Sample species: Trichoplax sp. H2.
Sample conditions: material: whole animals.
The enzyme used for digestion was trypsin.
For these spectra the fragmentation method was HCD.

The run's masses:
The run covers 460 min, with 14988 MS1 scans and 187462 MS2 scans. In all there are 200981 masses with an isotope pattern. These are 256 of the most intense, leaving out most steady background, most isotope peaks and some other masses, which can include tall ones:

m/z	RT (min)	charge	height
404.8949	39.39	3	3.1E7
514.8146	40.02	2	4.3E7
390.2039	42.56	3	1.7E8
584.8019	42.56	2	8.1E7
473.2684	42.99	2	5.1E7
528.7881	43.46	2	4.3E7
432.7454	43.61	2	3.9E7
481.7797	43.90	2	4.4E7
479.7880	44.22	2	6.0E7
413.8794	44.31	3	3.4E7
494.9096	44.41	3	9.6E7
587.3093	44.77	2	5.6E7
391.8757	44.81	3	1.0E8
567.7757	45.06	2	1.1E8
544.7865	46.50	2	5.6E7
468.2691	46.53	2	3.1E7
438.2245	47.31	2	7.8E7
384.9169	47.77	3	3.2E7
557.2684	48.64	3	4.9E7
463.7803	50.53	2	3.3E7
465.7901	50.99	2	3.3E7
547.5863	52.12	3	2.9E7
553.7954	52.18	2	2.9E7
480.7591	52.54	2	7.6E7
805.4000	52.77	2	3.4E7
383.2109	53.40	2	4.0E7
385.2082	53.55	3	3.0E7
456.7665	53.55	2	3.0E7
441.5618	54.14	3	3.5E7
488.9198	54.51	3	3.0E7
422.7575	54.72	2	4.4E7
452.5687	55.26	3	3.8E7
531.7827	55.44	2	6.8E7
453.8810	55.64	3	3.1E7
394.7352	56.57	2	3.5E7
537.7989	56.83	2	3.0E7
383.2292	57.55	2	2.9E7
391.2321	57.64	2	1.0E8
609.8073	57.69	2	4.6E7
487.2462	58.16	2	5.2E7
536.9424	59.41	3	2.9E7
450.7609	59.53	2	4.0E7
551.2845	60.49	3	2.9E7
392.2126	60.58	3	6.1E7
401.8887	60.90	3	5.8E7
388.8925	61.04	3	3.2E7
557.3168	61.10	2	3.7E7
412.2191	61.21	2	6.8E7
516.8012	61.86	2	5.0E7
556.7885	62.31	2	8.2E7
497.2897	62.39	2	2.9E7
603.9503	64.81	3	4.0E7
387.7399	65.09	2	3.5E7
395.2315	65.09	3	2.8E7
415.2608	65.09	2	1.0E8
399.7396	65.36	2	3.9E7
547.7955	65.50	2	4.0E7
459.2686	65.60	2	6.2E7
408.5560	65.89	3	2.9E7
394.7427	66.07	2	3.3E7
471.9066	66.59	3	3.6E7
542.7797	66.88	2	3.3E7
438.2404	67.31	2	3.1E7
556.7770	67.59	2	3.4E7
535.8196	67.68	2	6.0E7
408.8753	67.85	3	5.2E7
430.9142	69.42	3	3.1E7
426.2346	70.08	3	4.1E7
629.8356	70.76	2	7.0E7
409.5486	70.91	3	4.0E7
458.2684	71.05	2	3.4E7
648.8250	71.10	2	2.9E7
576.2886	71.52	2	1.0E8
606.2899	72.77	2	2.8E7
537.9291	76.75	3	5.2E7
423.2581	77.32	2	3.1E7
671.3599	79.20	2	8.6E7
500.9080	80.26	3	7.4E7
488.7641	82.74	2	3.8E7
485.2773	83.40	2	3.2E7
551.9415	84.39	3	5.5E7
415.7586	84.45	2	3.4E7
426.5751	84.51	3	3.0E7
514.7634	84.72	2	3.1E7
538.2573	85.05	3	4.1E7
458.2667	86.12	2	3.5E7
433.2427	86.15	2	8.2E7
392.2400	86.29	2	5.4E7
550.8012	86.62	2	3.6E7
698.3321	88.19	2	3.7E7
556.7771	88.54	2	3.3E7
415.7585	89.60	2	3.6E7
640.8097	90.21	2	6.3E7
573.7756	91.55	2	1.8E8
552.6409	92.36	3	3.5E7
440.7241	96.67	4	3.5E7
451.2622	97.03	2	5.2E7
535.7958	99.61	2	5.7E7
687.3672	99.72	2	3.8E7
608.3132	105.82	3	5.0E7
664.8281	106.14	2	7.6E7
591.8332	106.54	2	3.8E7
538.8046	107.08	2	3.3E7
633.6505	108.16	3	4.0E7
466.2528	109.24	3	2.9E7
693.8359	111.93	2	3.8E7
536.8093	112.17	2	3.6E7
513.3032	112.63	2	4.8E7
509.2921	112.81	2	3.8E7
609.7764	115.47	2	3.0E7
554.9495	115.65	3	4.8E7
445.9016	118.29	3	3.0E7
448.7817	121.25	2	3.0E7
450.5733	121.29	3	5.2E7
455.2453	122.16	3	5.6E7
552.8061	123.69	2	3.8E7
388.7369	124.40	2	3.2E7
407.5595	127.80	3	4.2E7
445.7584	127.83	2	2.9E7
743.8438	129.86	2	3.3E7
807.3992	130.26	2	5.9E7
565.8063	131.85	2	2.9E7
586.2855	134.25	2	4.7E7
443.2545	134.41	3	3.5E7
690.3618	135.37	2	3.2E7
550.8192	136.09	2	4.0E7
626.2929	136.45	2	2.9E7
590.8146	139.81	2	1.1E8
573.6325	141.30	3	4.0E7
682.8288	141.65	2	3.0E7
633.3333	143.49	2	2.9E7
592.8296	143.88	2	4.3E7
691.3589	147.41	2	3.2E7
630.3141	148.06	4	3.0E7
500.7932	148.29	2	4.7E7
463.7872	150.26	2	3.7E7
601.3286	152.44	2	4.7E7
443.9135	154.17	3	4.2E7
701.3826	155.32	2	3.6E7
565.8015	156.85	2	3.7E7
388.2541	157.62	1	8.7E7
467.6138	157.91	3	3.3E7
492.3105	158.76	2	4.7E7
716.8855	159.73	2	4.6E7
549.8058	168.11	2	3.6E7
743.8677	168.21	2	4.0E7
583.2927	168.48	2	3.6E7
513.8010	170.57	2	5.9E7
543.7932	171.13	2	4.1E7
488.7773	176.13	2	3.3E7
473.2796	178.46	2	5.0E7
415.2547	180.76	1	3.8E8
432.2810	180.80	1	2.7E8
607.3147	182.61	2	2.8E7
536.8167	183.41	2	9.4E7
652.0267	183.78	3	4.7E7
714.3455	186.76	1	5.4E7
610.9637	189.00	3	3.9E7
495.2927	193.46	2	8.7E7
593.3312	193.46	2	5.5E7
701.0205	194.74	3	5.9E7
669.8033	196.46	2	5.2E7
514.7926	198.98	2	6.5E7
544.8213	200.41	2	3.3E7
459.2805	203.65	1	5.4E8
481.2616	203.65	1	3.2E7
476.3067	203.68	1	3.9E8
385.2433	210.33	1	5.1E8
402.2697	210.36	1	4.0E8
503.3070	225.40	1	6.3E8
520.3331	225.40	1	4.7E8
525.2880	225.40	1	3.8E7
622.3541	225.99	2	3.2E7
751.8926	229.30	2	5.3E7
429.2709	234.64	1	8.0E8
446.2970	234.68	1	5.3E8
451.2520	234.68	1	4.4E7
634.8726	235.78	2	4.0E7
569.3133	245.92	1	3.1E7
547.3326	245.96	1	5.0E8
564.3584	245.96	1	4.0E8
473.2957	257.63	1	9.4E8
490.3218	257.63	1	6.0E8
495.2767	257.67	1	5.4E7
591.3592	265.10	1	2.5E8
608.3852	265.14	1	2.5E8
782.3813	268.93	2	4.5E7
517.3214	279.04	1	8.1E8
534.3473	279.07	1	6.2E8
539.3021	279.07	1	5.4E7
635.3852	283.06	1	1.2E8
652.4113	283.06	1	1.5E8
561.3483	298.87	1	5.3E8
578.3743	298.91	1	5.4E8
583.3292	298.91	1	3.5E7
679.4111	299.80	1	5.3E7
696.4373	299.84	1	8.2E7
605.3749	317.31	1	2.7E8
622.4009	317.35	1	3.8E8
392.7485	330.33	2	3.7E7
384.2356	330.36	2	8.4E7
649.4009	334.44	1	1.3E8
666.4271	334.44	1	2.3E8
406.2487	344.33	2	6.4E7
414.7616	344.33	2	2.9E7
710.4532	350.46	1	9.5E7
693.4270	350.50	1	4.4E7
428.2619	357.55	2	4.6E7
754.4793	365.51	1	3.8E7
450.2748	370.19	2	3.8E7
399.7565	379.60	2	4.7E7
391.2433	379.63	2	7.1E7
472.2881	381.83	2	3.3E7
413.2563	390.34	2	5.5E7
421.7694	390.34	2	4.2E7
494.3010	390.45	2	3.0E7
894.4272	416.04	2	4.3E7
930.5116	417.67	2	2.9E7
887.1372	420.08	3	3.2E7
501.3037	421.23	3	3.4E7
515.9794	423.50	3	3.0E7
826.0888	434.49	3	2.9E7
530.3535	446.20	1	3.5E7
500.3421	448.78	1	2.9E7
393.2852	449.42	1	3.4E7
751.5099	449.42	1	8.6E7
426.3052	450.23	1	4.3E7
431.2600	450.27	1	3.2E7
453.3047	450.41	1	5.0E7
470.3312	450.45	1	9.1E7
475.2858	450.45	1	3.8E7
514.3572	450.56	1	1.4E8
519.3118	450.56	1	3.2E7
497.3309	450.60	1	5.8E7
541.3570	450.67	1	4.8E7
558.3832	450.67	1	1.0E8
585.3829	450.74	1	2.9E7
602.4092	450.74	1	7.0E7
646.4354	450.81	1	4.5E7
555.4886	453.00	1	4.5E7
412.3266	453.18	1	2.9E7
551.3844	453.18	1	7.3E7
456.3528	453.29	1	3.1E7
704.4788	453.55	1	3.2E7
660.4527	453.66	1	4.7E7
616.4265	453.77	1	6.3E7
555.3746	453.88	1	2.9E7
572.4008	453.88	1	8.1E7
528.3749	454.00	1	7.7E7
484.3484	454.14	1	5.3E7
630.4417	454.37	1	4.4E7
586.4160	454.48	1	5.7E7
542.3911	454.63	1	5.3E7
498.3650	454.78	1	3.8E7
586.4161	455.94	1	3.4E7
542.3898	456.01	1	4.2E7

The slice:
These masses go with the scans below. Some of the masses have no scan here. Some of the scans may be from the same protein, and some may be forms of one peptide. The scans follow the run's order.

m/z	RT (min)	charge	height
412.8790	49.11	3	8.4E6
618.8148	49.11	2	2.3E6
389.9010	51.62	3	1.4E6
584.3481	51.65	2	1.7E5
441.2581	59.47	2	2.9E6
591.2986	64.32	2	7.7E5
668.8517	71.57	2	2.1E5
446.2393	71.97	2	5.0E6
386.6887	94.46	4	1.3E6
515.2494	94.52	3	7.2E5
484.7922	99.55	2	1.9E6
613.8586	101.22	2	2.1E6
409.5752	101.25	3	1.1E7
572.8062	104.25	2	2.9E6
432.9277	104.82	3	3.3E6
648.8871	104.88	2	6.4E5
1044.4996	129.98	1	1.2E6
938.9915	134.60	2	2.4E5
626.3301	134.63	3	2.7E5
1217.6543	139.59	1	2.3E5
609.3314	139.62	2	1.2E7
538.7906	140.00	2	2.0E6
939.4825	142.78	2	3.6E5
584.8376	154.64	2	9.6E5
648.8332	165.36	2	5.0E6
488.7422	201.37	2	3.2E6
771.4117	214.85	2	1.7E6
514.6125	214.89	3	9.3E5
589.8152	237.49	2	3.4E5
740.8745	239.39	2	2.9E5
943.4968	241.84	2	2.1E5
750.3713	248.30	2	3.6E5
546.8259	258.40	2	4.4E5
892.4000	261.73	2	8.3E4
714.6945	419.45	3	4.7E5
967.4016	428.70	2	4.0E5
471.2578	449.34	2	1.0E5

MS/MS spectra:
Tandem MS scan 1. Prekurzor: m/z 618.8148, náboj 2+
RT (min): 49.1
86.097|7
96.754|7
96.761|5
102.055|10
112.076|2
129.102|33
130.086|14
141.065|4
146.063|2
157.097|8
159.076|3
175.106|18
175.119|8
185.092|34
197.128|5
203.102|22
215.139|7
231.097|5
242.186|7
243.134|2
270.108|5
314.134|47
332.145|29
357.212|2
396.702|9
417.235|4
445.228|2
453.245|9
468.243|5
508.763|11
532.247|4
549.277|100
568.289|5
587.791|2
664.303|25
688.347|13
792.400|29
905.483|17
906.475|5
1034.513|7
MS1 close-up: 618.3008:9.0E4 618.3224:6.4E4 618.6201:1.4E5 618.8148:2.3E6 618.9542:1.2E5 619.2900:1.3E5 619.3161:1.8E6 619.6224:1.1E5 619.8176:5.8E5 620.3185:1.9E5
Likeliest peptide: TTEIKDPNYR
ID confidence: 99%
Source protein: Expressed protein (TRIADDRAFT_64204, B3S642, Trichoplax adhaerens)
Labelled peaks:
- y1, 175.119
- y4, 549.277
- y5, 664.303
- y6, 792.400
- y6++, 396.702
- y7, 905.483
- y7++, 453.245
- y9++, 568.289
- b2, 203.102
- b3, 332.145
- b4, 445.228
- b6, 688.347
- y4-NH3, 532.247
- y8-H2O++, 508.763
- b2-H2O, 185.092
- b3-H2O, 314.134
- a2, 175.106
- a4, 417.235
- int EI-CO, 215.139
- int TE, 231.097
- int IK, 242.186
- int EI, 243.134
- int IKD, 357.212
- imm. L/I, 86.097
- imm. E, 102.055

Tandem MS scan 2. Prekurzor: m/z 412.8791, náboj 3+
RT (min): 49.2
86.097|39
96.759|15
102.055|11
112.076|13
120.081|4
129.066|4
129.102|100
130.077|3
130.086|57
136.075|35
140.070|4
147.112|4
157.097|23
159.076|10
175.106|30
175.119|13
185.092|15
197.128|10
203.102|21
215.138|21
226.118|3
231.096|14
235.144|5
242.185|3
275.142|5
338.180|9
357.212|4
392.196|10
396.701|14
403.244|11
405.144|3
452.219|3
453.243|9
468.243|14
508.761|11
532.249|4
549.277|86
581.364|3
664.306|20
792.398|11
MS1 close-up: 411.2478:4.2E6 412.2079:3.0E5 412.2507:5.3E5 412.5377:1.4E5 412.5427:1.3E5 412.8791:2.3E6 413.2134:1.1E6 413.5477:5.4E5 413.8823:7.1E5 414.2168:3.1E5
Same neutral mass as scan 1, at another charge and at about the same time. Recurring here: scan 1's b2, y1, y4, y5, y6, y6++ and y7++.
Likeliest peptide: TTEIKDPNYR
ID confidence: 99%
Source protein: Expressed protein (TRIADDRAFT_64204, B3S642, Trichoplax adhaerens)
Labelled peaks:
- y1, 175.119
- y2, 338.180
- y3, 452.219
- y4, 549.277
- y4++, 275.142
- y5, 664.306
- y6, 792.398
- y6++, 396.701
- y7++, 453.243
- b2, 203.102
- y4-NH3, 532.249
- y8-H2O++, 508.761
- b2-H2O, 185.092
- a2, 175.106
- int TE, 231.096
- int IK, 242.185
- int IKD, 357.212
- imm. L/I, 86.097
- imm. E, 102.055
- imm. Y, 136.075

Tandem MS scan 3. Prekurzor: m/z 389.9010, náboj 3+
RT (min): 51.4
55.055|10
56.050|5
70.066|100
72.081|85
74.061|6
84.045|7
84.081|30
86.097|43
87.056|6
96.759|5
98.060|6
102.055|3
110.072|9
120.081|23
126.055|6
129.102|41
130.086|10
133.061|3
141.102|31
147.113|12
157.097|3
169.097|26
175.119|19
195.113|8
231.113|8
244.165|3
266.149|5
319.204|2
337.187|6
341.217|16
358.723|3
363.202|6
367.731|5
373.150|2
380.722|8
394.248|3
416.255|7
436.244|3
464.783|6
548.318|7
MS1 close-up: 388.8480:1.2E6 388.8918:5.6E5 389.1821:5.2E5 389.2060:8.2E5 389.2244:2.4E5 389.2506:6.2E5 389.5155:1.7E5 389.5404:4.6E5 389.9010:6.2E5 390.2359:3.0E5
Likeliest peptide: APAPPPPAKPPK
ID confidence: 99%
Source protein: SH3 domain-containing protein (TRIADDRAFT_56499, B3RYB4, Trichoplax adhaerens)
Labelled peaks:
- y1, 147.113
- y1++, 74.061
- y2, 244.165
- y3, 341.217
- y6++, 319.204
- y7++, 367.731
- y8++, 416.255
- y9++, 464.783
- b2, 169.097
- b4, 337.187
- y1-H2O, 129.102
- y1-NH3, 130.086
- a2, 141.102
- int PAP, 266.149
- int PAPP, 363.202
- imm. P, 70.066
- imm. K-NH3, 84.081

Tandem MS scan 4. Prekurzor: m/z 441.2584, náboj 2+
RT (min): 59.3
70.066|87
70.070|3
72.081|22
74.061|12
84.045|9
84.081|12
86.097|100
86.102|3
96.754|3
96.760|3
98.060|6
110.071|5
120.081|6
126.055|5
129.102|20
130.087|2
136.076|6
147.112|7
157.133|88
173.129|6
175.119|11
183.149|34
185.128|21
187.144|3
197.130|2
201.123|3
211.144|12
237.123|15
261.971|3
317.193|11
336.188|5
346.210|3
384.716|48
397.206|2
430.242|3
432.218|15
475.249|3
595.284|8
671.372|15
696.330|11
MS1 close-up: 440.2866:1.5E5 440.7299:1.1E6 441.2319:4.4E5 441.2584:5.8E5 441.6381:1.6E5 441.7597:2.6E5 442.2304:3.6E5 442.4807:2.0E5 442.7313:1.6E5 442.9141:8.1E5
Likeliest peptide: LPPVEAQK
ID confidence: 99%
Source protein: Axonemal dynein light chain p33 (TRIADDRAFT_27491, B3S206, Trichoplax adhaerens)
Labelled peaks:
- y1, 147.112
- y3, 346.210
- y4, 475.249
- y6, 671.372
- y6++, 336.188
- y7++, 384.716
- b2, 211.144
- y1-H2O, 129.102
- y1-NH3, 130.087
- a2, 183.149
- int PV, 197.130
- int PVEA, 397.206
- imm. P, 70.066
- imm. V, 72.081
- imm. E-H2O, 84.045
- imm. K-NH3, 84.081
- imm. L/I, 86.097
Likely interfering peptide: AITYDAAR, 2+, precursor 440.73. Ions: y1 175.119, b2 185.128, y3 317.193, y4 432.218, y5 595.284, y6 696.330

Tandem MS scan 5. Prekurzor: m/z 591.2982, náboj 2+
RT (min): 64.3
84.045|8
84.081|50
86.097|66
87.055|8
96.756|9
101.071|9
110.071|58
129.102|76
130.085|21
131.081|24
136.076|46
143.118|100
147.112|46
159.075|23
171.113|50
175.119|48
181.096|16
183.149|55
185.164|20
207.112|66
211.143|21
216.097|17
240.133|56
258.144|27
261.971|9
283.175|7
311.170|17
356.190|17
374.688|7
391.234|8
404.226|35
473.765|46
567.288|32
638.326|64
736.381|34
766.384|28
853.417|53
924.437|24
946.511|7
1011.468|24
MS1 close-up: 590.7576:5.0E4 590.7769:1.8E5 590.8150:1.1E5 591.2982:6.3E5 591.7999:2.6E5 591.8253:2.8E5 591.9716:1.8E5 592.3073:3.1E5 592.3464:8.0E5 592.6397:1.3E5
Likeliest peptide: GLSASQAYTQR
ID confidence: 99%
Source protein: Uncharacterized protein (TRIADDRAFT_26445, B3S066, Trichoplax adhaerens)
Labelled peaks:
- y1, 175.119
- y3, 404.226
- y4, 567.288
- y5, 638.326
- y6, 766.384
- y7, 853.417
- b2, 171.113
- b3, 258.144
- y6-H2O++, 374.688
- b3-H2O, 240.133
- b4-H2O, 311.170
- a2, 143.118
- int SA-CO, 131.081
- int SA, 159.075
- int SQ, 216.097
- imm. Q-NH3, 84.045
- imm. L/I, 86.097
- imm. Q, 101.071
- imm. Y, 136.076

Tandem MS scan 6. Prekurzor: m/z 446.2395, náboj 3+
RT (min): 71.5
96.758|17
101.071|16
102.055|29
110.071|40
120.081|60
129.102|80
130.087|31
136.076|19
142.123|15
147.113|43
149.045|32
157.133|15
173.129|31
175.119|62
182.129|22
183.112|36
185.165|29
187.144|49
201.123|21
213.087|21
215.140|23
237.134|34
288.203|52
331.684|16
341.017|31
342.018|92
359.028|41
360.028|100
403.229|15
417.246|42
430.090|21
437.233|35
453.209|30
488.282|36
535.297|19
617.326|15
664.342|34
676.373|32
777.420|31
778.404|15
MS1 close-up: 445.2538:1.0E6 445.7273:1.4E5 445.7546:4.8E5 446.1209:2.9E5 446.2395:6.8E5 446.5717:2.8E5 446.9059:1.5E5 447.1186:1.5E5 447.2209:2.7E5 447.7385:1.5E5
Likeliest peptide: VHLANANEAELR
ID confidence: 90%
Source protein: COP9 signalosome complex subunit 3 (TRIADDRAFT_34479, B3SEE9, Trichoplax adhaerens)
Labelled peaks:
- y1, 175.119
- y2, 288.203
- y3, 417.246
- y4, 488.282
- y5, 617.326
- b2, 237.134
- b5, 535.297
- imm. E, 102.055
- imm. H, 110.071

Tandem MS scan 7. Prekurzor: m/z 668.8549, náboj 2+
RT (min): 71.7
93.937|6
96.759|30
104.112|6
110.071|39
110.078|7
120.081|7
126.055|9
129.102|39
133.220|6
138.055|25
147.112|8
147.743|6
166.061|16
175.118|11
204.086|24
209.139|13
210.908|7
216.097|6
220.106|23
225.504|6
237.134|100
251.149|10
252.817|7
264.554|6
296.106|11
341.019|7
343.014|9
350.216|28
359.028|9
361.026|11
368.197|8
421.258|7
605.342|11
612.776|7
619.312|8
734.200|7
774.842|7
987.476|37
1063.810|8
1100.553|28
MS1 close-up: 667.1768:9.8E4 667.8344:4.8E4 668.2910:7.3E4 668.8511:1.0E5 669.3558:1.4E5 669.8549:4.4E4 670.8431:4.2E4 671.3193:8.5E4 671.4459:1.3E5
Likeliest peptide: VHLANANEAELR
ID confidence: 90%
Source protein: COP9 signalosome complex subunit 3 (TRIADDRAFT_34479, B3SEE9, Trichoplax adhaerens)
Labelled peaks:
- y1, 175.118
- y9, 987.476
- y10, 1100.553
- y11++, 619.312
- b2, 237.134
- b3, 350.216
- b4, 421.258
- a2, 209.139
- int HL, 251.149
- imm. H, 110.071

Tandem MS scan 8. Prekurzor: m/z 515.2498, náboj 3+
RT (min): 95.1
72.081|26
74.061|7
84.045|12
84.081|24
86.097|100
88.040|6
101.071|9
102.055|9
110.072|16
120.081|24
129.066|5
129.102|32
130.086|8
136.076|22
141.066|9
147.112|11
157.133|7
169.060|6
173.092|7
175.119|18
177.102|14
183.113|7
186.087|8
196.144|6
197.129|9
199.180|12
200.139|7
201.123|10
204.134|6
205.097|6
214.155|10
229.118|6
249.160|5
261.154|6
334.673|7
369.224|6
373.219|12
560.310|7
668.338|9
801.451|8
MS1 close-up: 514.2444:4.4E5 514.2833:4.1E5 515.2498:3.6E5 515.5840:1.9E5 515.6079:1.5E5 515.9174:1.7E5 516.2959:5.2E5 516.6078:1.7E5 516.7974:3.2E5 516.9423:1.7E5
Likeliest peptide: ANFDKYHPGYFGK
ID confidence: 90%
Source protein: Large ribosomal subunit protein uL15 (TRIADDRAFT_35260, B3RLA6, Trichoplax adhaerens)
Labelled peaks:
- y1, 147.112
- y1++, 74.061
- y2, 204.134
- y6, 668.338
- y6++, 334.673
- b2, 186.087
- y1-H2O, 129.102
- y1-NH3, 130.086
- b2-NH3, 169.060
- imm. K-NH3, 84.081
- imm. D, 88.040
- imm. H, 110.072
- imm. F, 120.081
- imm. Y, 136.076

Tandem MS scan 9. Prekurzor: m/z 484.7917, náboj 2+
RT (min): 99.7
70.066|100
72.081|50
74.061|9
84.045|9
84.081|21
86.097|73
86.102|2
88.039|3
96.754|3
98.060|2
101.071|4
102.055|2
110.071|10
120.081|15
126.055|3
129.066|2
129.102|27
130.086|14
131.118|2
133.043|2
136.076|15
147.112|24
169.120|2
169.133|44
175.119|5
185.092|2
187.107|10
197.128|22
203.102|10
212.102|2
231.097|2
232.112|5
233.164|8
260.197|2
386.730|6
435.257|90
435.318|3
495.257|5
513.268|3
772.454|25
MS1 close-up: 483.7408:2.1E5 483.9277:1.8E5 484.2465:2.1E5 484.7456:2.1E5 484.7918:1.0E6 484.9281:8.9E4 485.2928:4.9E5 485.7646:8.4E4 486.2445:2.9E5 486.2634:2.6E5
Likeliest peptide: VPPNTSLLK
ID confidence: 45%
Source protein: Axonemal dynein light chain p33 (TRIADDRAFT_27491, B3S206, Trichoplax adhaerens), if the peptide is right
Labelled peaks:
- y1, 147.112
- y2, 260.197
- y7, 772.454
- y7++, 386.730
- y8++, 435.257
- b2, 197.128
- y1-H2O, 129.102
- y1-NH3, 130.086
- a2, 169.133
- int PN, 212.102
- int PNTSL, 513.268
- imm. P, 70.066
- imm. V, 72.081
- imm. T, 74.061
- imm. K-NH3, 84.081
- imm. L/I, 86.097

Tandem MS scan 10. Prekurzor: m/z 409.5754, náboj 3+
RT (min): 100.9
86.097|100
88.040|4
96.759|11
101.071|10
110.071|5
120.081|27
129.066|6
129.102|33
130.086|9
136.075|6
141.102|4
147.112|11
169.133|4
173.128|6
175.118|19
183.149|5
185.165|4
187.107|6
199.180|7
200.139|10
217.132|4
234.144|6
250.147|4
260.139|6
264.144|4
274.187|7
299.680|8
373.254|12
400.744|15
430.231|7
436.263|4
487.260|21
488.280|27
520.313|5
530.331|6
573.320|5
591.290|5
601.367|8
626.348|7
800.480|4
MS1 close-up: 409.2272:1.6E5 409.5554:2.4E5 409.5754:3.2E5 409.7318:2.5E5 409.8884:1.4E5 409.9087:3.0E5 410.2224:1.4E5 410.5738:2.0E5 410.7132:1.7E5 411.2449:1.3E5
Likeliest peptide: TEKAPVIDVVR
ID confidence: 99%
Source protein: Large ribosomal subunit protein uL15 (TRIADDRAFT_35260, B3RLA6, Trichoplax adhaerens)
Labelled peaks:
- y1, 175.118
- y2, 274.187
- y3, 373.254
- y4, 488.280
- y5, 601.367
- b4, 430.231
- b5++, 264.144
- b6, 626.348
- int KA, 200.139
- imm. L/I, 86.097
- imm. D, 88.040

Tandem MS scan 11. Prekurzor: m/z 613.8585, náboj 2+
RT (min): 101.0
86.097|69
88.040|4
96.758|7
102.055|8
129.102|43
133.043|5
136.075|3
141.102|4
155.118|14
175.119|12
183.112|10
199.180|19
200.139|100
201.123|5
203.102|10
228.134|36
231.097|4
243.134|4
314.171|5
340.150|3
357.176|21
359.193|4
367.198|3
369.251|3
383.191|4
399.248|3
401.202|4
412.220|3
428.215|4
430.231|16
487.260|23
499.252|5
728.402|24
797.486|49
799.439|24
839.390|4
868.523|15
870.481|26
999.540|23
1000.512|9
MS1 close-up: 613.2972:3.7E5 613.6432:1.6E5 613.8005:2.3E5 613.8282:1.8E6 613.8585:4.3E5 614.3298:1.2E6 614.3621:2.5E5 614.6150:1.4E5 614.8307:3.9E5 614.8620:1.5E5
Likeliest peptide: TEKAPVIDVVR
ID confidence: 90%
Source protein: Large ribosomal subunit protein uL15 (TRIADDRAFT_35260, B3RLA6, Trichoplax adhaerens)
Labelled peaks:
- y1, 175.119
- y7, 797.486
- y7++, 399.248
- y8, 868.523
- b2, 231.097
- b3, 359.193
- b4, 430.231
- b4-H2O, 412.220
- a2, 203.102
- int DVV, 314.171
- imm. L/I, 86.097
- imm. D, 88.040
- imm. E, 102.055
Likely interfering peptide: NIEAAIQPNTR, 2+, precursor 613.83. Ions: b2 228.134, b3 357.176, b4 428.215, y4 487.260, b5 499.252, y6 728.402, y7 799.439, y8 870.481

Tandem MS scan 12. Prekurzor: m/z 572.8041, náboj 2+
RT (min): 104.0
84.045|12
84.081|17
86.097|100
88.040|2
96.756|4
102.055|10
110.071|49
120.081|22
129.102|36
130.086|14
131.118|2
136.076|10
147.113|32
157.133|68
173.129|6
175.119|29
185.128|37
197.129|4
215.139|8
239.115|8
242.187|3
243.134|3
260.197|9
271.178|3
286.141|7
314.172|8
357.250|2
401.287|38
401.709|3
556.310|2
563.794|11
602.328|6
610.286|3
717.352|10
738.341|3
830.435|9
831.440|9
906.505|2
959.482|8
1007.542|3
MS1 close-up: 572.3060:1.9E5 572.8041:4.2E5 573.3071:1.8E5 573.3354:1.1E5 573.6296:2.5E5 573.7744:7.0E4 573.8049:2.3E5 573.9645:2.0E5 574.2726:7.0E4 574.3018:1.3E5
Likeliest peptide: ALELDNNNIK picked at isotope +1
ID confidence: 90%
Source protein: peptidylprolyl isomerase (TRIADDRAFT_51478, B3RJB5, Trichoplax adhaerens)
Labelled peaks:
- y1, 147.113
- y2, 260.197
- y5, 602.328
- y6, 717.352
- y7, 830.435
- y8, 959.482
- b2, 185.128
- b3, 314.172
- y1-H2O, 129.102
- y1-NH3, 130.086
- y2-H2O, 242.187
- a2, 157.133
- precursor-NH3++, 563.794
- int LE-CO, 215.139
- int LE, 243.134
- imm. E-H2O, 84.045
- imm. K-NH3, 84.081
- imm. L/I, 86.097
- imm. D, 88.040
- imm. E, 102.055
- y7 isotope, 831.440

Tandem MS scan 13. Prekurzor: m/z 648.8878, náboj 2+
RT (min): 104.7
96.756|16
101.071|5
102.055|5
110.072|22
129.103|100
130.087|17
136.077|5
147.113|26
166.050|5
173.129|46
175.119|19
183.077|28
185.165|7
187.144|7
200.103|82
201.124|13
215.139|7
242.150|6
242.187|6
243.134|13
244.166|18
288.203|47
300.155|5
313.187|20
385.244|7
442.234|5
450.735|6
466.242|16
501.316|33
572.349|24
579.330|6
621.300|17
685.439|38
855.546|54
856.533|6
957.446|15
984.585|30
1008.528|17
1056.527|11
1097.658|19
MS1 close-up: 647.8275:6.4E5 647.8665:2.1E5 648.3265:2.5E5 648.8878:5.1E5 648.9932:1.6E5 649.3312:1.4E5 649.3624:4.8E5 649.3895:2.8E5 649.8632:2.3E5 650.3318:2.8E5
Likeliest peptide: AQLEGIIAPTRK
ID confidence: 99%
Source protein: Axonemal dynein light chain p33 (TRIADDRAFT_27491, B3S206, Trichoplax adhaerens)
Labelled peaks:
- y1, 147.113
- y4, 501.316
- y5, 572.349
- y6, 685.439
- y8, 855.546
- y9, 984.585
- y10, 1097.658
- b2, 200.103
- b3, 313.187
- b4, 442.234
- y1-H2O, 129.103
- y1-NH3, 130.087
- b2-NH3, 183.077
- int LE-CO, 215.139
- int QL, 242.150
- int LE, 243.134
- int LEG, 300.155
- imm. Q, 101.071
- imm. E, 102.055

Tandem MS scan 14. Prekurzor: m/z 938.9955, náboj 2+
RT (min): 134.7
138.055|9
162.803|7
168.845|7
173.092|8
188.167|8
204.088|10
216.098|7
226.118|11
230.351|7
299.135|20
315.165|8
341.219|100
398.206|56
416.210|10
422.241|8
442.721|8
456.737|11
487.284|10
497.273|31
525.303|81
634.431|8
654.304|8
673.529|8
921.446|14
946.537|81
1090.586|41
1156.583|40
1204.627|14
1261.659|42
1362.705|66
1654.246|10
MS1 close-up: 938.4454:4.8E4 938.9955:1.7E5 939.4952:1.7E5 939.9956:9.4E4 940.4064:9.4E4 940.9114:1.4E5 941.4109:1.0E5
Likeliest peptide: VSGATVTGNGSPAGPVPSPPK
ID confidence: 90%
Source protein: Axonemal dynein light chain p33 (TRIADDRAFT_27491, B3S206, Trichoplax adhaerens)
Labelled peaks:
- y3, 341.219
- y5, 525.303
- y10, 946.537
- y12, 1090.586
- y13, 1204.627
- y14, 1261.659
- y15, 1362.705
- b4, 315.165
- b5, 416.210
- b3-H2O, 226.118
- b5-H2O, 398.206
- b6-H2O, 497.273
- int AT, 173.092
- int SGA, 216.098
- int PAGPV, 422.241

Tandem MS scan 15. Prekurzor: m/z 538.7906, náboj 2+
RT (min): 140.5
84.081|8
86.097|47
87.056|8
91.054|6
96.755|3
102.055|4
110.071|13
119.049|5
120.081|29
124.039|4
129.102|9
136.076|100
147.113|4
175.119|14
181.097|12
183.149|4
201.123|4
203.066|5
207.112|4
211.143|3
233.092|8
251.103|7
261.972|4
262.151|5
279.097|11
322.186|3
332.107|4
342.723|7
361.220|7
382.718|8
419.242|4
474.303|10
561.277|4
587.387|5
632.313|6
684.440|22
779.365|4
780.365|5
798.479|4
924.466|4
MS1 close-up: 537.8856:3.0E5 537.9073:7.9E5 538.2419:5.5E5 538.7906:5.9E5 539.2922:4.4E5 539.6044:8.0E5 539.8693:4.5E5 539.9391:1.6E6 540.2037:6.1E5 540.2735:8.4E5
Likeliest peptide: YDNPILVSR
ID confidence: 99%
Source protein: Axonemal dynein light chain p33 (TRIADDRAFT_27491, B3S206, Trichoplax adhaerens)
Labelled peaks:
- y1, 175.119
- y2, 262.151
- y3, 361.220
- y4, 474.303
- y5, 587.387
- y6, 684.440
- y6++, 342.723
- y7, 798.479
- b2, 279.097
- a2, 251.103
- int PI-CO, 183.149
- int PI, 211.143
- imm. L/I, 86.097
- imm. N, 87.056
- imm. Y, 136.076

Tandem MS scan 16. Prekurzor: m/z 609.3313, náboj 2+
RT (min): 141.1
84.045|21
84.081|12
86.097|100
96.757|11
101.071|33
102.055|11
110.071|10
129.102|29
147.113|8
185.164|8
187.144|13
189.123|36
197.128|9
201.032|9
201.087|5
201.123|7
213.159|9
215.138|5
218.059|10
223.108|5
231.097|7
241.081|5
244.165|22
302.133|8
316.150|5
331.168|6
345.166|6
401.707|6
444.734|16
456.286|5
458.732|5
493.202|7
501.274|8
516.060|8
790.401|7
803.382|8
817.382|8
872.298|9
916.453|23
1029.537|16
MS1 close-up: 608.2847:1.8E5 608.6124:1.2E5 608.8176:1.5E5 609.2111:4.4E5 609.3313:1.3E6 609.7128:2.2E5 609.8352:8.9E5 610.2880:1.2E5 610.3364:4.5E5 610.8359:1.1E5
Likeliest peptide: IKDVGGSC[Carbamidomethyl]VLVA
ID confidence: 90%
Source protein: Large ribosomal subunit protein uL15 (TRIADDRAFT_35260, B3RLA6, Trichoplax adhaerens)
Labelled peaks:
- y2, 189.123
- b4, 456.286
- b8, 817.382
- b9, 916.453
- b9++, 458.732
- b10, 1029.537
- imm. K-NH3, 84.081
- imm. L/I, 86.097

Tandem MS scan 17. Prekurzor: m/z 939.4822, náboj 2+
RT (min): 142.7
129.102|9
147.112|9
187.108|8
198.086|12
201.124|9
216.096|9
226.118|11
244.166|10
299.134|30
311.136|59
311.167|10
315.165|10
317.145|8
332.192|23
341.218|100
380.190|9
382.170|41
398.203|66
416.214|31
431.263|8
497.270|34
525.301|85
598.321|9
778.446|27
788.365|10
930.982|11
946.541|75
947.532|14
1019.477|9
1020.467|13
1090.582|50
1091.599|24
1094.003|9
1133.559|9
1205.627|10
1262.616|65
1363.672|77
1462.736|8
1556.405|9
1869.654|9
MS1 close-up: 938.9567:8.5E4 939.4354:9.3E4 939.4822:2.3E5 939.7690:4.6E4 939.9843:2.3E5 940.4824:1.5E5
Against scan 14, this peptide measures about 0.97 Da heavier. Recurring here: scan 14's b4, b5, y3, y5, y10 and y12. Shifted by that mass: scan 14's y14 to 1262.616, y15 to 1363.672.
Likeliest peptide: VSGATVTGN[Deamidated]GSPAGPVPSPPK
ID confidence: 99%
Source protein: Axonemal dynein light chain p33 (TRIADDRAFT_27491, B3S206, Trichoplax adhaerens)
Labelled peaks:
- y1, 147.112
- y2, 244.166
- y3, 341.218
- y5, 525.301
- y8, 778.446
- y10, 946.541
- y12, 1090.582
- y13, 1205.627
- y14, 1262.616
- y15, 1363.672
- y16, 1462.736
- b2, 187.108
- b4, 315.165
- b5, 416.214
- b9, 788.365
- y1-H2O, 129.102
- b3-H2O, 226.118
- b5-H2O, 398.203
- b6-H2O, 497.270
- b7-H2O, 598.321
- precursor-NH3++, 930.982
- int SGA-H2O, 198.086
- int TV, 201.124
- int SGA, 216.096
- int SGAT, 317.145

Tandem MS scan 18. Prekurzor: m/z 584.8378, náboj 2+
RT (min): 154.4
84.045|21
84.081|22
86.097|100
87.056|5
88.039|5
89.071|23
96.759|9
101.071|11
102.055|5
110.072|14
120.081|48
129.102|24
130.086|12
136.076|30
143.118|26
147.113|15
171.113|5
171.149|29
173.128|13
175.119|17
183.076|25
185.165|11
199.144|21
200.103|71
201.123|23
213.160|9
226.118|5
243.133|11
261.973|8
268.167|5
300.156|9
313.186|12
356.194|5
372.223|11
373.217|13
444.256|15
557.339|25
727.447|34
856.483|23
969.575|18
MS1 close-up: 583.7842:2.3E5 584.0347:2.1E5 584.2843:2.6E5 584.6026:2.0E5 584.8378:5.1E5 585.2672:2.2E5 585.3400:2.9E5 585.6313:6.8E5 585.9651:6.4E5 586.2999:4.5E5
Compared with scan 13, the neutral mass is about 128.10 Da lighter. Recurring here: that scan's b2 and b3. Moved by the same mass: that scan's y4 to 373.217 (y3 here), y5 to 444.256 (y4 here), y6 to 557.339 (y5 here), y8 to 727.447 (y7 here), y9 to 856.483 (y8 here).
Likeliest peptide: AQLEGIIAPTR
ID confidence: 99%
Source protein: Axonemal dynein light chain p33 (TRIADDRAFT_27491, B3S206, Trichoplax adhaerens)
Labelled peaks:
- y1, 175.119
- y3, 373.217
- y4, 444.256
- y5, 557.339
- y7, 727.447
- y8, 856.483
- y9, 969.575
- b2, 200.103
- b3, 313.186
- y3-NH3, 356.194
- b2-NH3, 183.076
- int GI-CO, 143.118
- int GI, 171.113
- int LE, 243.133
- int LEG, 300.156
- imm. E-H2O, 84.045
- imm. L/I, 86.097
- imm. Q, 101.071
- imm. E, 102.055

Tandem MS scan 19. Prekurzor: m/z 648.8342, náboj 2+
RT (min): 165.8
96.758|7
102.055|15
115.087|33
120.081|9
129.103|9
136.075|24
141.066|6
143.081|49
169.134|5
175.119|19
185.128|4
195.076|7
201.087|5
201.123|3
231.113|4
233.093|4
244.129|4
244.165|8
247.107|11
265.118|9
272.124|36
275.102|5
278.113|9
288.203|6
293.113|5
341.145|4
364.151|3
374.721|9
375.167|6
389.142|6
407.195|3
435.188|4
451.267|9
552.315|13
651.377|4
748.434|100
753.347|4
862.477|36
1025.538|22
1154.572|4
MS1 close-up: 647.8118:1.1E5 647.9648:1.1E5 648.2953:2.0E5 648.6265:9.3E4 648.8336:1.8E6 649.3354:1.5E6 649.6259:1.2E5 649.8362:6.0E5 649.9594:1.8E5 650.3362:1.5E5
Likeliest peptide: AAEYNPVTYIR
ID confidence: 99%
Source protein: Expressed protein (TRIADDRAFT_64204, B3S642, Trichoplax adhaerens)
Labelled peaks:
- y1, 175.119
- y2, 288.203
- y3, 451.267
- y4, 552.315
- y5, 651.377
- y6, 748.434
- y6++, 374.721
- y7, 862.477
- y8, 1025.538
- y9, 1154.572
- b2, 143.081
- b3, 272.124
- b4, 435.188
- a2, 115.087
- a3, 244.129
- a4, 407.195
- int AE, 201.087
- int VT, 201.123
- int TY-H2O, 247.107
- int TY, 265.118
- int EY-H2O, 275.102
- int YN, 278.113
- int EY, 293.113
- int AEY, 364.151
- int YNP, 375.167
- imm. E, 102.055
- imm. Y, 136.075

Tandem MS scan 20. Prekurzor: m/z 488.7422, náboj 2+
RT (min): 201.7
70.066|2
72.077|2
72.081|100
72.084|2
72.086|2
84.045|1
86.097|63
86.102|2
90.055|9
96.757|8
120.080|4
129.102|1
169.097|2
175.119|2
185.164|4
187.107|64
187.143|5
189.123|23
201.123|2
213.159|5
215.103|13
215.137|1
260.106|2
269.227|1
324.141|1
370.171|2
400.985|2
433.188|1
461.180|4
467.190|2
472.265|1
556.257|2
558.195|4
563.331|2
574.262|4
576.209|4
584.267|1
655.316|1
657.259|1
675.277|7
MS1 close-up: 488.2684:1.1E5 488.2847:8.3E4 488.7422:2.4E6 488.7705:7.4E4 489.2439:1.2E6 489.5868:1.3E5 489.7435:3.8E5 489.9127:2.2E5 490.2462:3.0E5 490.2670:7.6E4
Compared with scan 16, this peptide measures about 241.18 Da lighter. Shared peaks include scan 16's y2. Moved by the same mass: that scan's b4 to 215.103 (b2 here), b8 to 576.209 (b6 here), b9 to 675.277 (b7 here).
Likeliest peptide: DVGGSC[Carbamidomethyl]VLVA
ID confidence: 99%
Source protein: Large ribosomal subunit protein uL15 (TRIADDRAFT_35260, B3RLA6, Trichoplax adhaerens)
Labelled peaks:
- y1, 90.055
- y2, 189.123
- b2, 215.103
- b6, 576.209
- b7, 675.277
- b6-H2O, 558.195
- a2, 187.107
- int VL-CO, 185.164
- int VL, 213.159
- int C[Carbamidomethyl]V, 260.106
- imm. V, 72.081
- imm. L/I, 86.097

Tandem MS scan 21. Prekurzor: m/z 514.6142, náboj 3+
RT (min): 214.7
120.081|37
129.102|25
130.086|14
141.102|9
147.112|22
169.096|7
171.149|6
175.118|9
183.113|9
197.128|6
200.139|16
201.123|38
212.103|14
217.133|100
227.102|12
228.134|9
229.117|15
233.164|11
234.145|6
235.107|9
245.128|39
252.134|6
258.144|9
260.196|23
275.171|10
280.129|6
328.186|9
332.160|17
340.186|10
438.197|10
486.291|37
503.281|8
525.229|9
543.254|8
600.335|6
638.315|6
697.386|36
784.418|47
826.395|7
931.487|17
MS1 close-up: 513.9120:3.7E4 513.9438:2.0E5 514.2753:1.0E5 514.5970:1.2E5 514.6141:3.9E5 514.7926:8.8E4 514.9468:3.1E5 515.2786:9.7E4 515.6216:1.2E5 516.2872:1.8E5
Likeliest peptide: LDVVNLQEQLDQK
ID confidence: 90%
Source protein: Axonemal dynein light chain p33 (TRIADDRAFT_27491, B3S206, Trichoplax adhaerens)
Labelled peaks:
- y1, 147.112
- y2, 275.171
- y4, 503.281
- b2, 229.117
- b3, 328.186
- y1-H2O, 129.102
- y1-NH3, 130.086
- y2-NH3, 258.144
- a2, 201.123

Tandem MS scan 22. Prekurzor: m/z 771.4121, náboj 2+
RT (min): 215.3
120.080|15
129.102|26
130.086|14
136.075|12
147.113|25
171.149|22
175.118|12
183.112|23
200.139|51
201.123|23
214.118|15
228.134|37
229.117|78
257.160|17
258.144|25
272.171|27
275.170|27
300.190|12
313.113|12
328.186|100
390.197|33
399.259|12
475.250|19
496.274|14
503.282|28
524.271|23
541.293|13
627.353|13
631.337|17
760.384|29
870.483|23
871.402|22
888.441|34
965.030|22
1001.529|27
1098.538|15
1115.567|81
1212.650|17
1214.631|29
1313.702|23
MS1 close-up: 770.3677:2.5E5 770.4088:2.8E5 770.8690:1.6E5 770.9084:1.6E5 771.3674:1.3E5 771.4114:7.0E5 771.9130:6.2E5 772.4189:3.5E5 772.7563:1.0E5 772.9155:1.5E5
Same neutral mass as scan 21, at another charge. Recurring here: scan 21's b2, b3, y1, y2 and y4.
Likeliest peptide: LDVVNLQEQLDQK
ID confidence: 99%
Source protein: Axonemal dynein light chain p33 (TRIADDRAFT_27491, B3S206, Trichoplax adhaerens)
Labelled peaks:
- y1, 147.113
- y2, 275.170
- y3, 390.197
- y4, 503.282
- y5, 631.337
- y6, 760.384
- y7, 888.441
- y8, 1001.529
- y9, 1115.567
- y10, 1214.631
- y11, 1313.702
- b2, 229.117
- b3, 328.186
- b5, 541.293
- y1-H2O, 129.102
- y1-NH3, 130.086
- y2-H2O, 257.160
- y2-NH3, 258.144
- y7-NH3, 871.402
- y9-NH3, 1098.538
- b5-NH3, 524.271
- a2, 201.123
- a3, 300.190
- int NL-CO, 200.139
- int VN, 214.118
- int NL, 228.134

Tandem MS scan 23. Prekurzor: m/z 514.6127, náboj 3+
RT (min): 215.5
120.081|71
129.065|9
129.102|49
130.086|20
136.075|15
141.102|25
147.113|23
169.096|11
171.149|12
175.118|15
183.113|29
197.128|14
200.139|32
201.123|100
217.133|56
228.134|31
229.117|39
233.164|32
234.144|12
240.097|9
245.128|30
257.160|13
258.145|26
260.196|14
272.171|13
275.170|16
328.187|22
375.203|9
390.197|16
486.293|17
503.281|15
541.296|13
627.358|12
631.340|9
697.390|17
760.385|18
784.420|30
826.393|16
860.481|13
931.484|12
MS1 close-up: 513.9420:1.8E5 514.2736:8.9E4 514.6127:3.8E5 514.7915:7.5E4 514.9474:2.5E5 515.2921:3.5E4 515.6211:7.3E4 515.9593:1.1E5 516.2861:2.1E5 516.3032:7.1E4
The same precursor as scan 21. The peaks in common include that scan's b2, b3, y1, y2 and y4.
Likeliest peptide: LDVVNLQEQLDQK
ID confidence: 99%
Source protein: Axonemal dynein light chain p33 (TRIADDRAFT_27491, B3S206, Trichoplax adhaerens)
Labelled peaks:
- y1, 147.113
- y2, 275.170
- y3, 390.197
- y4, 503.281
- y5, 631.340
- y6, 760.385
- b2, 229.117
- b3, 328.187
- b5, 541.296
- y1-H2O, 129.102
- y1-NH3, 130.086
- y2-H2O, 257.160
- y2-NH3, 258.145
- a2, 201.123

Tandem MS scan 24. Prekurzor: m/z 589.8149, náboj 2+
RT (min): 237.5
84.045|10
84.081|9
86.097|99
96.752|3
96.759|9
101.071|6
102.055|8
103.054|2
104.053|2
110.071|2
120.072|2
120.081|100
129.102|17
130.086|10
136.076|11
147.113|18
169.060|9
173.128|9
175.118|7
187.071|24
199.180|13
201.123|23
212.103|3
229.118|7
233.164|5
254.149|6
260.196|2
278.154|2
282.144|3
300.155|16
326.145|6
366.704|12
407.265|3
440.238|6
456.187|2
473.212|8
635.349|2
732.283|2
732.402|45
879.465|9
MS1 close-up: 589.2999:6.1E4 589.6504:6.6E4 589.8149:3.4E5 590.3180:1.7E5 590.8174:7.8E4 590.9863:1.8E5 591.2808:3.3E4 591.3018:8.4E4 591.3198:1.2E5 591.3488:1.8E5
Likeliest peptide: EGLFPNNFIK
ID confidence: 99%
Source protein: SH3 domain-containing protein (TRIADDRAFT_56499, B3RYB4, Trichoplax adhaerens)
Labelled peaks:
- y1, 147.113
- y2, 260.196
- y3, 407.265
- y5, 635.349
- y6, 732.402
- y6++, 366.704
- y7, 879.465
- y7++, 440.238
- b2, 187.071
- b3, 300.155
- y1-H2O, 129.102
- y1-NH3, 130.086
- b2-H2O, 169.060
- b3-H2O, 282.144
- a1, 102.055
- int PN, 212.103
- int PNN, 326.145
- int FPNN, 473.212
- imm. E-H2O, 84.045
- imm. K-NH3, 84.081
- imm. L/I, 86.097
- imm. F, 120.081

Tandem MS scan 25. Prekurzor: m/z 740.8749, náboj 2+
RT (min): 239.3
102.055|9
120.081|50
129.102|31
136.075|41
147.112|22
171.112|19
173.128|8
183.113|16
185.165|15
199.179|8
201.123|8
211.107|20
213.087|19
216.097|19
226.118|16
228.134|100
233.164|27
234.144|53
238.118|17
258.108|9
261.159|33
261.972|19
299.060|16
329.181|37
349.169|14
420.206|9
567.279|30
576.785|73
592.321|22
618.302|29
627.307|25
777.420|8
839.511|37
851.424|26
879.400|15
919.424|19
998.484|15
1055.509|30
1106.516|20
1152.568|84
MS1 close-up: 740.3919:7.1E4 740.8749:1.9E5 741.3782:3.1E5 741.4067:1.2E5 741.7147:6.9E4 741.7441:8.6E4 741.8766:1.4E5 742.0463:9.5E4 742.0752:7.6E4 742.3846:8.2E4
Likeliest peptide: LNTPGFGNIFADSK
ID confidence: 99%
Source protein: SH3 domain-containing protein (TRIADDRAFT_56499, B3RYB4, Trichoplax adhaerens)
Labelled peaks:
- y1, 147.112
- y2, 234.144
- y3, 349.169
- y4, 420.206
- y5, 567.279
- y8, 851.424
- y9, 998.484
- y10, 1055.509
- y11, 1152.568
- y11++, 576.785
- y12++, 627.307
- b2, 228.134
- b3, 329.181
- y1-H2O, 129.102
- y12-H2O++, 618.302
- b2-NH3, 211.107
- int NT, 216.097
- int IF-CO, 233.164
- int IF, 261.159
- imm. F, 120.081

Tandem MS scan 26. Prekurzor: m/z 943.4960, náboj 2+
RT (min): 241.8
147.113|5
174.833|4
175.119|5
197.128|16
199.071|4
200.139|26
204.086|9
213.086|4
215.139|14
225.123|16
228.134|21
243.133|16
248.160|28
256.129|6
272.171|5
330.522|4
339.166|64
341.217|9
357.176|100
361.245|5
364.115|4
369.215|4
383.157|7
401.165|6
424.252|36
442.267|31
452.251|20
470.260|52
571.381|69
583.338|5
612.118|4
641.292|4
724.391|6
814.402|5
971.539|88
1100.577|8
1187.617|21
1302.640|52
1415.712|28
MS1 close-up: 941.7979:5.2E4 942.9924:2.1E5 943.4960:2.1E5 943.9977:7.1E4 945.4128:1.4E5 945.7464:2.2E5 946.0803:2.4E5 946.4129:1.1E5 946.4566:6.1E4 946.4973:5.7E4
Likeliest peptide: ELNIIDSEPSSEPLITK picked at isotope +1
ID confidence: 99%
Source protein: FGFR1 oncogene partner (FOP) N-terminal dimerisation domain-containing protein (TRIADDRAFT_56432, B3RY43, Trichoplax adhaerens)
Labelled peaks:
- y1, 147.113
- y2, 248.160
- y3, 361.245
- y5, 571.381
- y9, 971.539
- y10, 1100.577
- y11, 1187.617
- y12, 1302.640
- y13, 1415.712
- b2, 243.133
- b3, 357.176
- b4, 470.260
- b5, 583.338
- b2-H2O, 225.123
- b3-H2O, 339.166
- b4-H2O, 452.251
- a2, 215.139
- a4, 442.267
- int LN-CO, 200.139
- int LN, 228.134
- int LNI, 341.217
- int SEPS, 401.165

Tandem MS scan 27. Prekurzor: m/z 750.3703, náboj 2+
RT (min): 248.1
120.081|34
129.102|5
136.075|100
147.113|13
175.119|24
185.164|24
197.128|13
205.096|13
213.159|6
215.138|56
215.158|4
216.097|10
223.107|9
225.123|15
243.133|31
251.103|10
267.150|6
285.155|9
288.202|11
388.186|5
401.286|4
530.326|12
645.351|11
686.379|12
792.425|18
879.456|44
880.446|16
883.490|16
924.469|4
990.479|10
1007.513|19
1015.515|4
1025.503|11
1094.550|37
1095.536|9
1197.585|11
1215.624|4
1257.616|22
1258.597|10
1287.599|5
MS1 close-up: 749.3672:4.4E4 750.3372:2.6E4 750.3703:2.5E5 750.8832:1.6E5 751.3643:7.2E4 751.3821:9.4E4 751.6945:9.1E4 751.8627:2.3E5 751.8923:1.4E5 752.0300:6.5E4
Likeliest peptide: ELYSQSFDELIR
ID confidence: 99%
Source protein: Axonemal dynein light chain p33 (TRIADDRAFT_27491, B3S206, Trichoplax adhaerens)
Labelled peaks:
- y1, 175.119
- y2, 288.202
- y3, 401.286
- y4, 530.326
- y5, 645.351
- y6, 792.425
- y7, 879.456
- y8, 1007.513
- y9, 1094.550
- y10, 1257.616
- b2, 243.133
- y8-NH3, 990.479
- b2-H2O, 225.123
- b3-H2O, 388.186
- a2, 215.138
- int SQ, 216.097
- int YS-CO, 223.107
- int YS, 251.103
- imm. F, 120.081
- imm. Y, 136.075

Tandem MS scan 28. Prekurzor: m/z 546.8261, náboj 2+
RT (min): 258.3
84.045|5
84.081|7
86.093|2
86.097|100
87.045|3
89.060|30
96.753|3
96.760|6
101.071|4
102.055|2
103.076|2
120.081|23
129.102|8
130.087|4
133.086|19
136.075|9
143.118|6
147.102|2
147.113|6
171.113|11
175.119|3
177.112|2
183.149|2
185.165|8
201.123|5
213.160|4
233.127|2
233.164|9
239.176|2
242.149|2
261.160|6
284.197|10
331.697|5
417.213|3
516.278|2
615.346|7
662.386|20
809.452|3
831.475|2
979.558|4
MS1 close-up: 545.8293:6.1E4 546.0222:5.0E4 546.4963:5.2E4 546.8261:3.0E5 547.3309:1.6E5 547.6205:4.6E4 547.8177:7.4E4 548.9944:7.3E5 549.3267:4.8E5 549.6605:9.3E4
Likeliest peptide: IGLFPATFVK
ID confidence: 99%
Source protein: SH3 domain-containing protein (TRIADDRAFT_56499, B3RYB4, Trichoplax adhaerens)
Labelled peaks:
- y1, 147.113
- y6, 662.386
- y6++, 331.697
- y7, 809.452
- y9, 979.558
- b2, 171.113
- b3, 284.197
- y1-H2O, 129.102
- y1-NH3, 130.087
- a2, 143.118
- int LF-CO, 233.164
- int LF, 261.160
- int FPAT, 417.213
- int PATFV, 516.278
- imm. K-NH3, 84.081
- imm. L/I, 86.097
- imm. F, 120.081

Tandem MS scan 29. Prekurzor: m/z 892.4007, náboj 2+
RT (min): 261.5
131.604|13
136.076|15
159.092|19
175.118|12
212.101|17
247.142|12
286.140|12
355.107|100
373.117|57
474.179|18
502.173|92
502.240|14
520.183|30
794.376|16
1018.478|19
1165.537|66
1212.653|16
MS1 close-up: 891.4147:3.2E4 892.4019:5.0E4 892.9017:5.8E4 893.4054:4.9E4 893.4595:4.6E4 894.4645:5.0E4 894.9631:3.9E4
Likeliest peptide: no peptide assigned

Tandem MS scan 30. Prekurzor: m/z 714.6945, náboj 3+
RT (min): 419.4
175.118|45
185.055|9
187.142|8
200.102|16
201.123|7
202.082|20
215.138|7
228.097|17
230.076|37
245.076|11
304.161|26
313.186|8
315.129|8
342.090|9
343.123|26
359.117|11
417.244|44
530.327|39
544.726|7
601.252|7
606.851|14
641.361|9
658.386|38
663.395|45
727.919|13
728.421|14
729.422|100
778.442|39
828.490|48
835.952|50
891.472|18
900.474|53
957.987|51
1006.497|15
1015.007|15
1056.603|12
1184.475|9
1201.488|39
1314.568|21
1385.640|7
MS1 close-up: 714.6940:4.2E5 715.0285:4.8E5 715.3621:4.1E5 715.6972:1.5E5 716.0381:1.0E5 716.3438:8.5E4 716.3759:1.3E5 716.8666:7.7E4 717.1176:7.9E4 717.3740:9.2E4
Likeliest peptide: [Acetyl]-ANDEDTELRDLVAQILER
ID confidence: 99%
Source protein: FGFR1 oncogene partner (FOP) N-terminal dimerisation domain-containing protein (TRIADDRAFT_56432, B3RY43, Trichoplax adhaerens)
Labelled peaks:
- y1, 175.118
- y2, 304.161
- y3, 417.244
- y4, 530.327
- y5, 658.386
- y6, 729.422
- y7, 828.490
- y9, 1056.603
- y10++, 606.851
- y11++, 663.395
- y12++, 727.919
- y13++, 778.442
- y14++, 835.952
- y15++, 900.474
- y16++, 957.987
- y17++, 1015.007
- b2, 228.097
- b3, 343.123
- b10, 1201.488
- b10++, 601.252
- b11, 1314.568
- y5-NH3, 641.361
- y15-H2O++, 891.472
- y17-NH3++, 1006.497
- b10-NH3, 1184.475
- a2, 200.102
- a3, 315.129
- int ND-CO, 202.082
- int ND, 230.076
- int DE, 245.076
- int AQI, 313.186
- int NDE, 359.117
- y12++ isotope, 728.421

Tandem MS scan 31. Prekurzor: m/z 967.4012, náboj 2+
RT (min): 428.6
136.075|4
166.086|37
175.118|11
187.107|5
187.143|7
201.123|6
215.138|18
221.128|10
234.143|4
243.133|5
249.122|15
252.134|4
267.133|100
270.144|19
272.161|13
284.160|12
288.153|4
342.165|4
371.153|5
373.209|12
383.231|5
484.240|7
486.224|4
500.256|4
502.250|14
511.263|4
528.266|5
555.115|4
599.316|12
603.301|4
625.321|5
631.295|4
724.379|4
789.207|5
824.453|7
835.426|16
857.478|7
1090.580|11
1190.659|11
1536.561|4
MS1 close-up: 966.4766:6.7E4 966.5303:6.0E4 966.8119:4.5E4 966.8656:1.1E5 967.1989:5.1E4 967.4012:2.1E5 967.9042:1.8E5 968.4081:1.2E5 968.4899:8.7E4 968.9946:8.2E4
Likeliest peptide: unidentified

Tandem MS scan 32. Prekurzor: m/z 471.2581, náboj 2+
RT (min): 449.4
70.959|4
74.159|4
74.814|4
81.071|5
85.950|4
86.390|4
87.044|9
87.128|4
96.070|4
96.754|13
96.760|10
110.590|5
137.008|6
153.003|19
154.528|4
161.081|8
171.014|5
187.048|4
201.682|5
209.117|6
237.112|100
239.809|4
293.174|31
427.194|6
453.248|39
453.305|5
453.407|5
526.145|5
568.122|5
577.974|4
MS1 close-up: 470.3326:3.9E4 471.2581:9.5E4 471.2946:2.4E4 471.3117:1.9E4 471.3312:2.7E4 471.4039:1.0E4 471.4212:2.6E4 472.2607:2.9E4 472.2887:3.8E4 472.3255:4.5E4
Likeliest peptide: none found

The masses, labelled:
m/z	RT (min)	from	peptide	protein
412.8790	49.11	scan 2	TTEIKDPNYR	Expressed protein (B3S642)
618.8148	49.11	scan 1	TTEIKDPNYR	Expressed protein (B3S642)
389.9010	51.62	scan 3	APAPPPPAKPPK	SH3 domain-containing protein (B3RYB4)
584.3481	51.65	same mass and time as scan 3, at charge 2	APAPPPPAKPPK	SH3 domain-containing protein (B3RYB4)
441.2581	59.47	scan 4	LPPVEAQK	Axonemal dynein light chain p33 (B3S206)
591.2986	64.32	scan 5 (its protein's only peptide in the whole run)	GLSASQAYTQR	Uncharacterized protein (B3S066) (rests on one peptide)
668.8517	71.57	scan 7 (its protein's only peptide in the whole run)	VHLANANEAELR	COP9 signalosome complex subunit 3 (B3SEE9) (rests on one peptide)
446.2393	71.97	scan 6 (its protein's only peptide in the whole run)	VHLANANEAELR	COP9 signalosome complex subunit 3 (B3SEE9) (rests on one peptide)
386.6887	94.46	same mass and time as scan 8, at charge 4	ANFDKYHPGYFGK	Large ribosomal subunit protein uL15 (B3RLA6)
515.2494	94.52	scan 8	ANFDKYHPGYFGK	Large ribosomal subunit protein uL15 (B3RLA6)
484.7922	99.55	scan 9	VPPNTSLLK (only a guess)	Axonemal dynein light chain p33 (B3S206), if the peptide is right
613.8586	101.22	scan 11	TEKAPVIDVVR	Large ribosomal subunit protein uL15 (B3RLA6)
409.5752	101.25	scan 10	TEKAPVIDVVR	Large ribosomal subunit protein uL15 (B3RLA6)
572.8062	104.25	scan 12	ALELDNNNIK picked at isotope +1	peptidylprolyl isomerase (B3RJB5)
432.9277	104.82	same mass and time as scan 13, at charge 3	AQLEGIIAPTRK	Axonemal dynein light chain p33 (B3S206)
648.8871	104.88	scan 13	AQLEGIIAPTRK	Axonemal dynein light chain p33 (B3S206)
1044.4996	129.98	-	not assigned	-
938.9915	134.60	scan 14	VSGATVTGNGSPAGPVPSPPK	Axonemal dynein light chain p33 (B3S206)
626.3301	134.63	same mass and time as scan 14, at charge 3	VSGATVTGNGSPAGPVPSPPK	Axonemal dynein light chain p33 (B3S206)
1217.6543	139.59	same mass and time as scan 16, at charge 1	IKDVGGSC[Carbamidomethyl]VLVA	Large ribosomal subunit protein uL15 (B3RLA6)
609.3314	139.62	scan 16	IKDVGGSC[Carbamidomethyl]VLVA	Large ribosomal subunit protein uL15 (B3RLA6)
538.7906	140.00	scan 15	YDNPILVSR	Axonemal dynein light chain p33 (B3S206)
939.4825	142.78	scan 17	VSGATVTGN[Deamidated]GSPAGPVPSPPK	Axonemal dynein light chain p33 (B3S206)
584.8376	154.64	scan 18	AQLEGIIAPTR	Axonemal dynein light chain p33 (B3S206)
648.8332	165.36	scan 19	AAEYNPVTYIR	Expressed protein (B3S642)
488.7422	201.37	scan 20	DVGGSC[Carbamidomethyl]VLVA	Large ribosomal subunit protein uL15 (B3RLA6)
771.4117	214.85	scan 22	LDVVNLQEQLDQK	Axonemal dynein light chain p33 (B3S206)
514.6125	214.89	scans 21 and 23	LDVVNLQEQLDQK	Axonemal dynein light chain p33 (B3S206)
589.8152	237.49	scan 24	EGLFPNNFIK	SH3 domain-containing protein (B3RYB4)
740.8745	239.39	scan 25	LNTPGFGNIFADSK	SH3 domain-containing protein (B3RYB4)
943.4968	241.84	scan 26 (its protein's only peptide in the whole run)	ELNIIDSEPSSEPLITK picked at isotope +1	FGFR1 oncogene partner (FOP) N-terminal dimerisation domain-containing protein (B3RY43) (rests on one peptide)
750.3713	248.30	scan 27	ELYSQSFDELIR	Axonemal dynein light chain p33 (B3S206)
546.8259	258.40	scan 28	IGLFPATFVK	SH3 domain-containing protein (B3RYB4)
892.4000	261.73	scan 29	not assigned	-
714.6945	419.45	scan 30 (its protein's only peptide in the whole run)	[Acetyl]-ANDEDTELRDLVAQILER	FGFR1 oncogene partner (FOP) N-terminal dimerisation domain-containing protein (B3RY43) (rests on one peptide)
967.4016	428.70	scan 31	not assigned	-
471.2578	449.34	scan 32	not assigned	-

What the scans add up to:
- Scans 1, 2 and 19: 2 peptides of Expressed protein (TRIADDRAFT_64204, B3S642, Trichoplax adhaerens). These scans cover residues 138-147 and 387-397 of its 404 residues.
- Scans 3, 24, 25 and 28: 4 peptides of SH3 domain-containing protein (TRIADDRAFT_56499, B3RYB4, Trichoplax adhaerens). These scans cover residues 67-76, 81-92, 95-108 and 187-196 of its 483 residues.
- Scans 4, 13, 14, 15, 17, 18, 21, 22, 23 and 27: 7 peptides of Axonemal dynein light chain p33 (TRIADDRAFT_27491, B3S206, Trichoplax adhaerens). These scans cover residues 11-19, 28-48, 52-59, 95-107, 124-135 and 246-257 of its 257 residues. Scan 9 may belong here too.
- Scans 8, 10, 11, 16 and 20: 4 peptides of Large ribosomal subunit protein uL15 (TRIADDRAFT_35260, B3RLA6, Trichoplax adhaerens). These scans cover residues 43-55, 94-104 and 136-147 of its 147 residues.
- Scans 26 and 30: 2 peptides of FGFR1 oncogene partner (FOP) N-terminal dimerisation domain-containing protein (TRIADDRAFT_56432, B3RY43, Trichoplax adhaerens). These scans cover residues 2-19 and 107-123 of its 412 residues.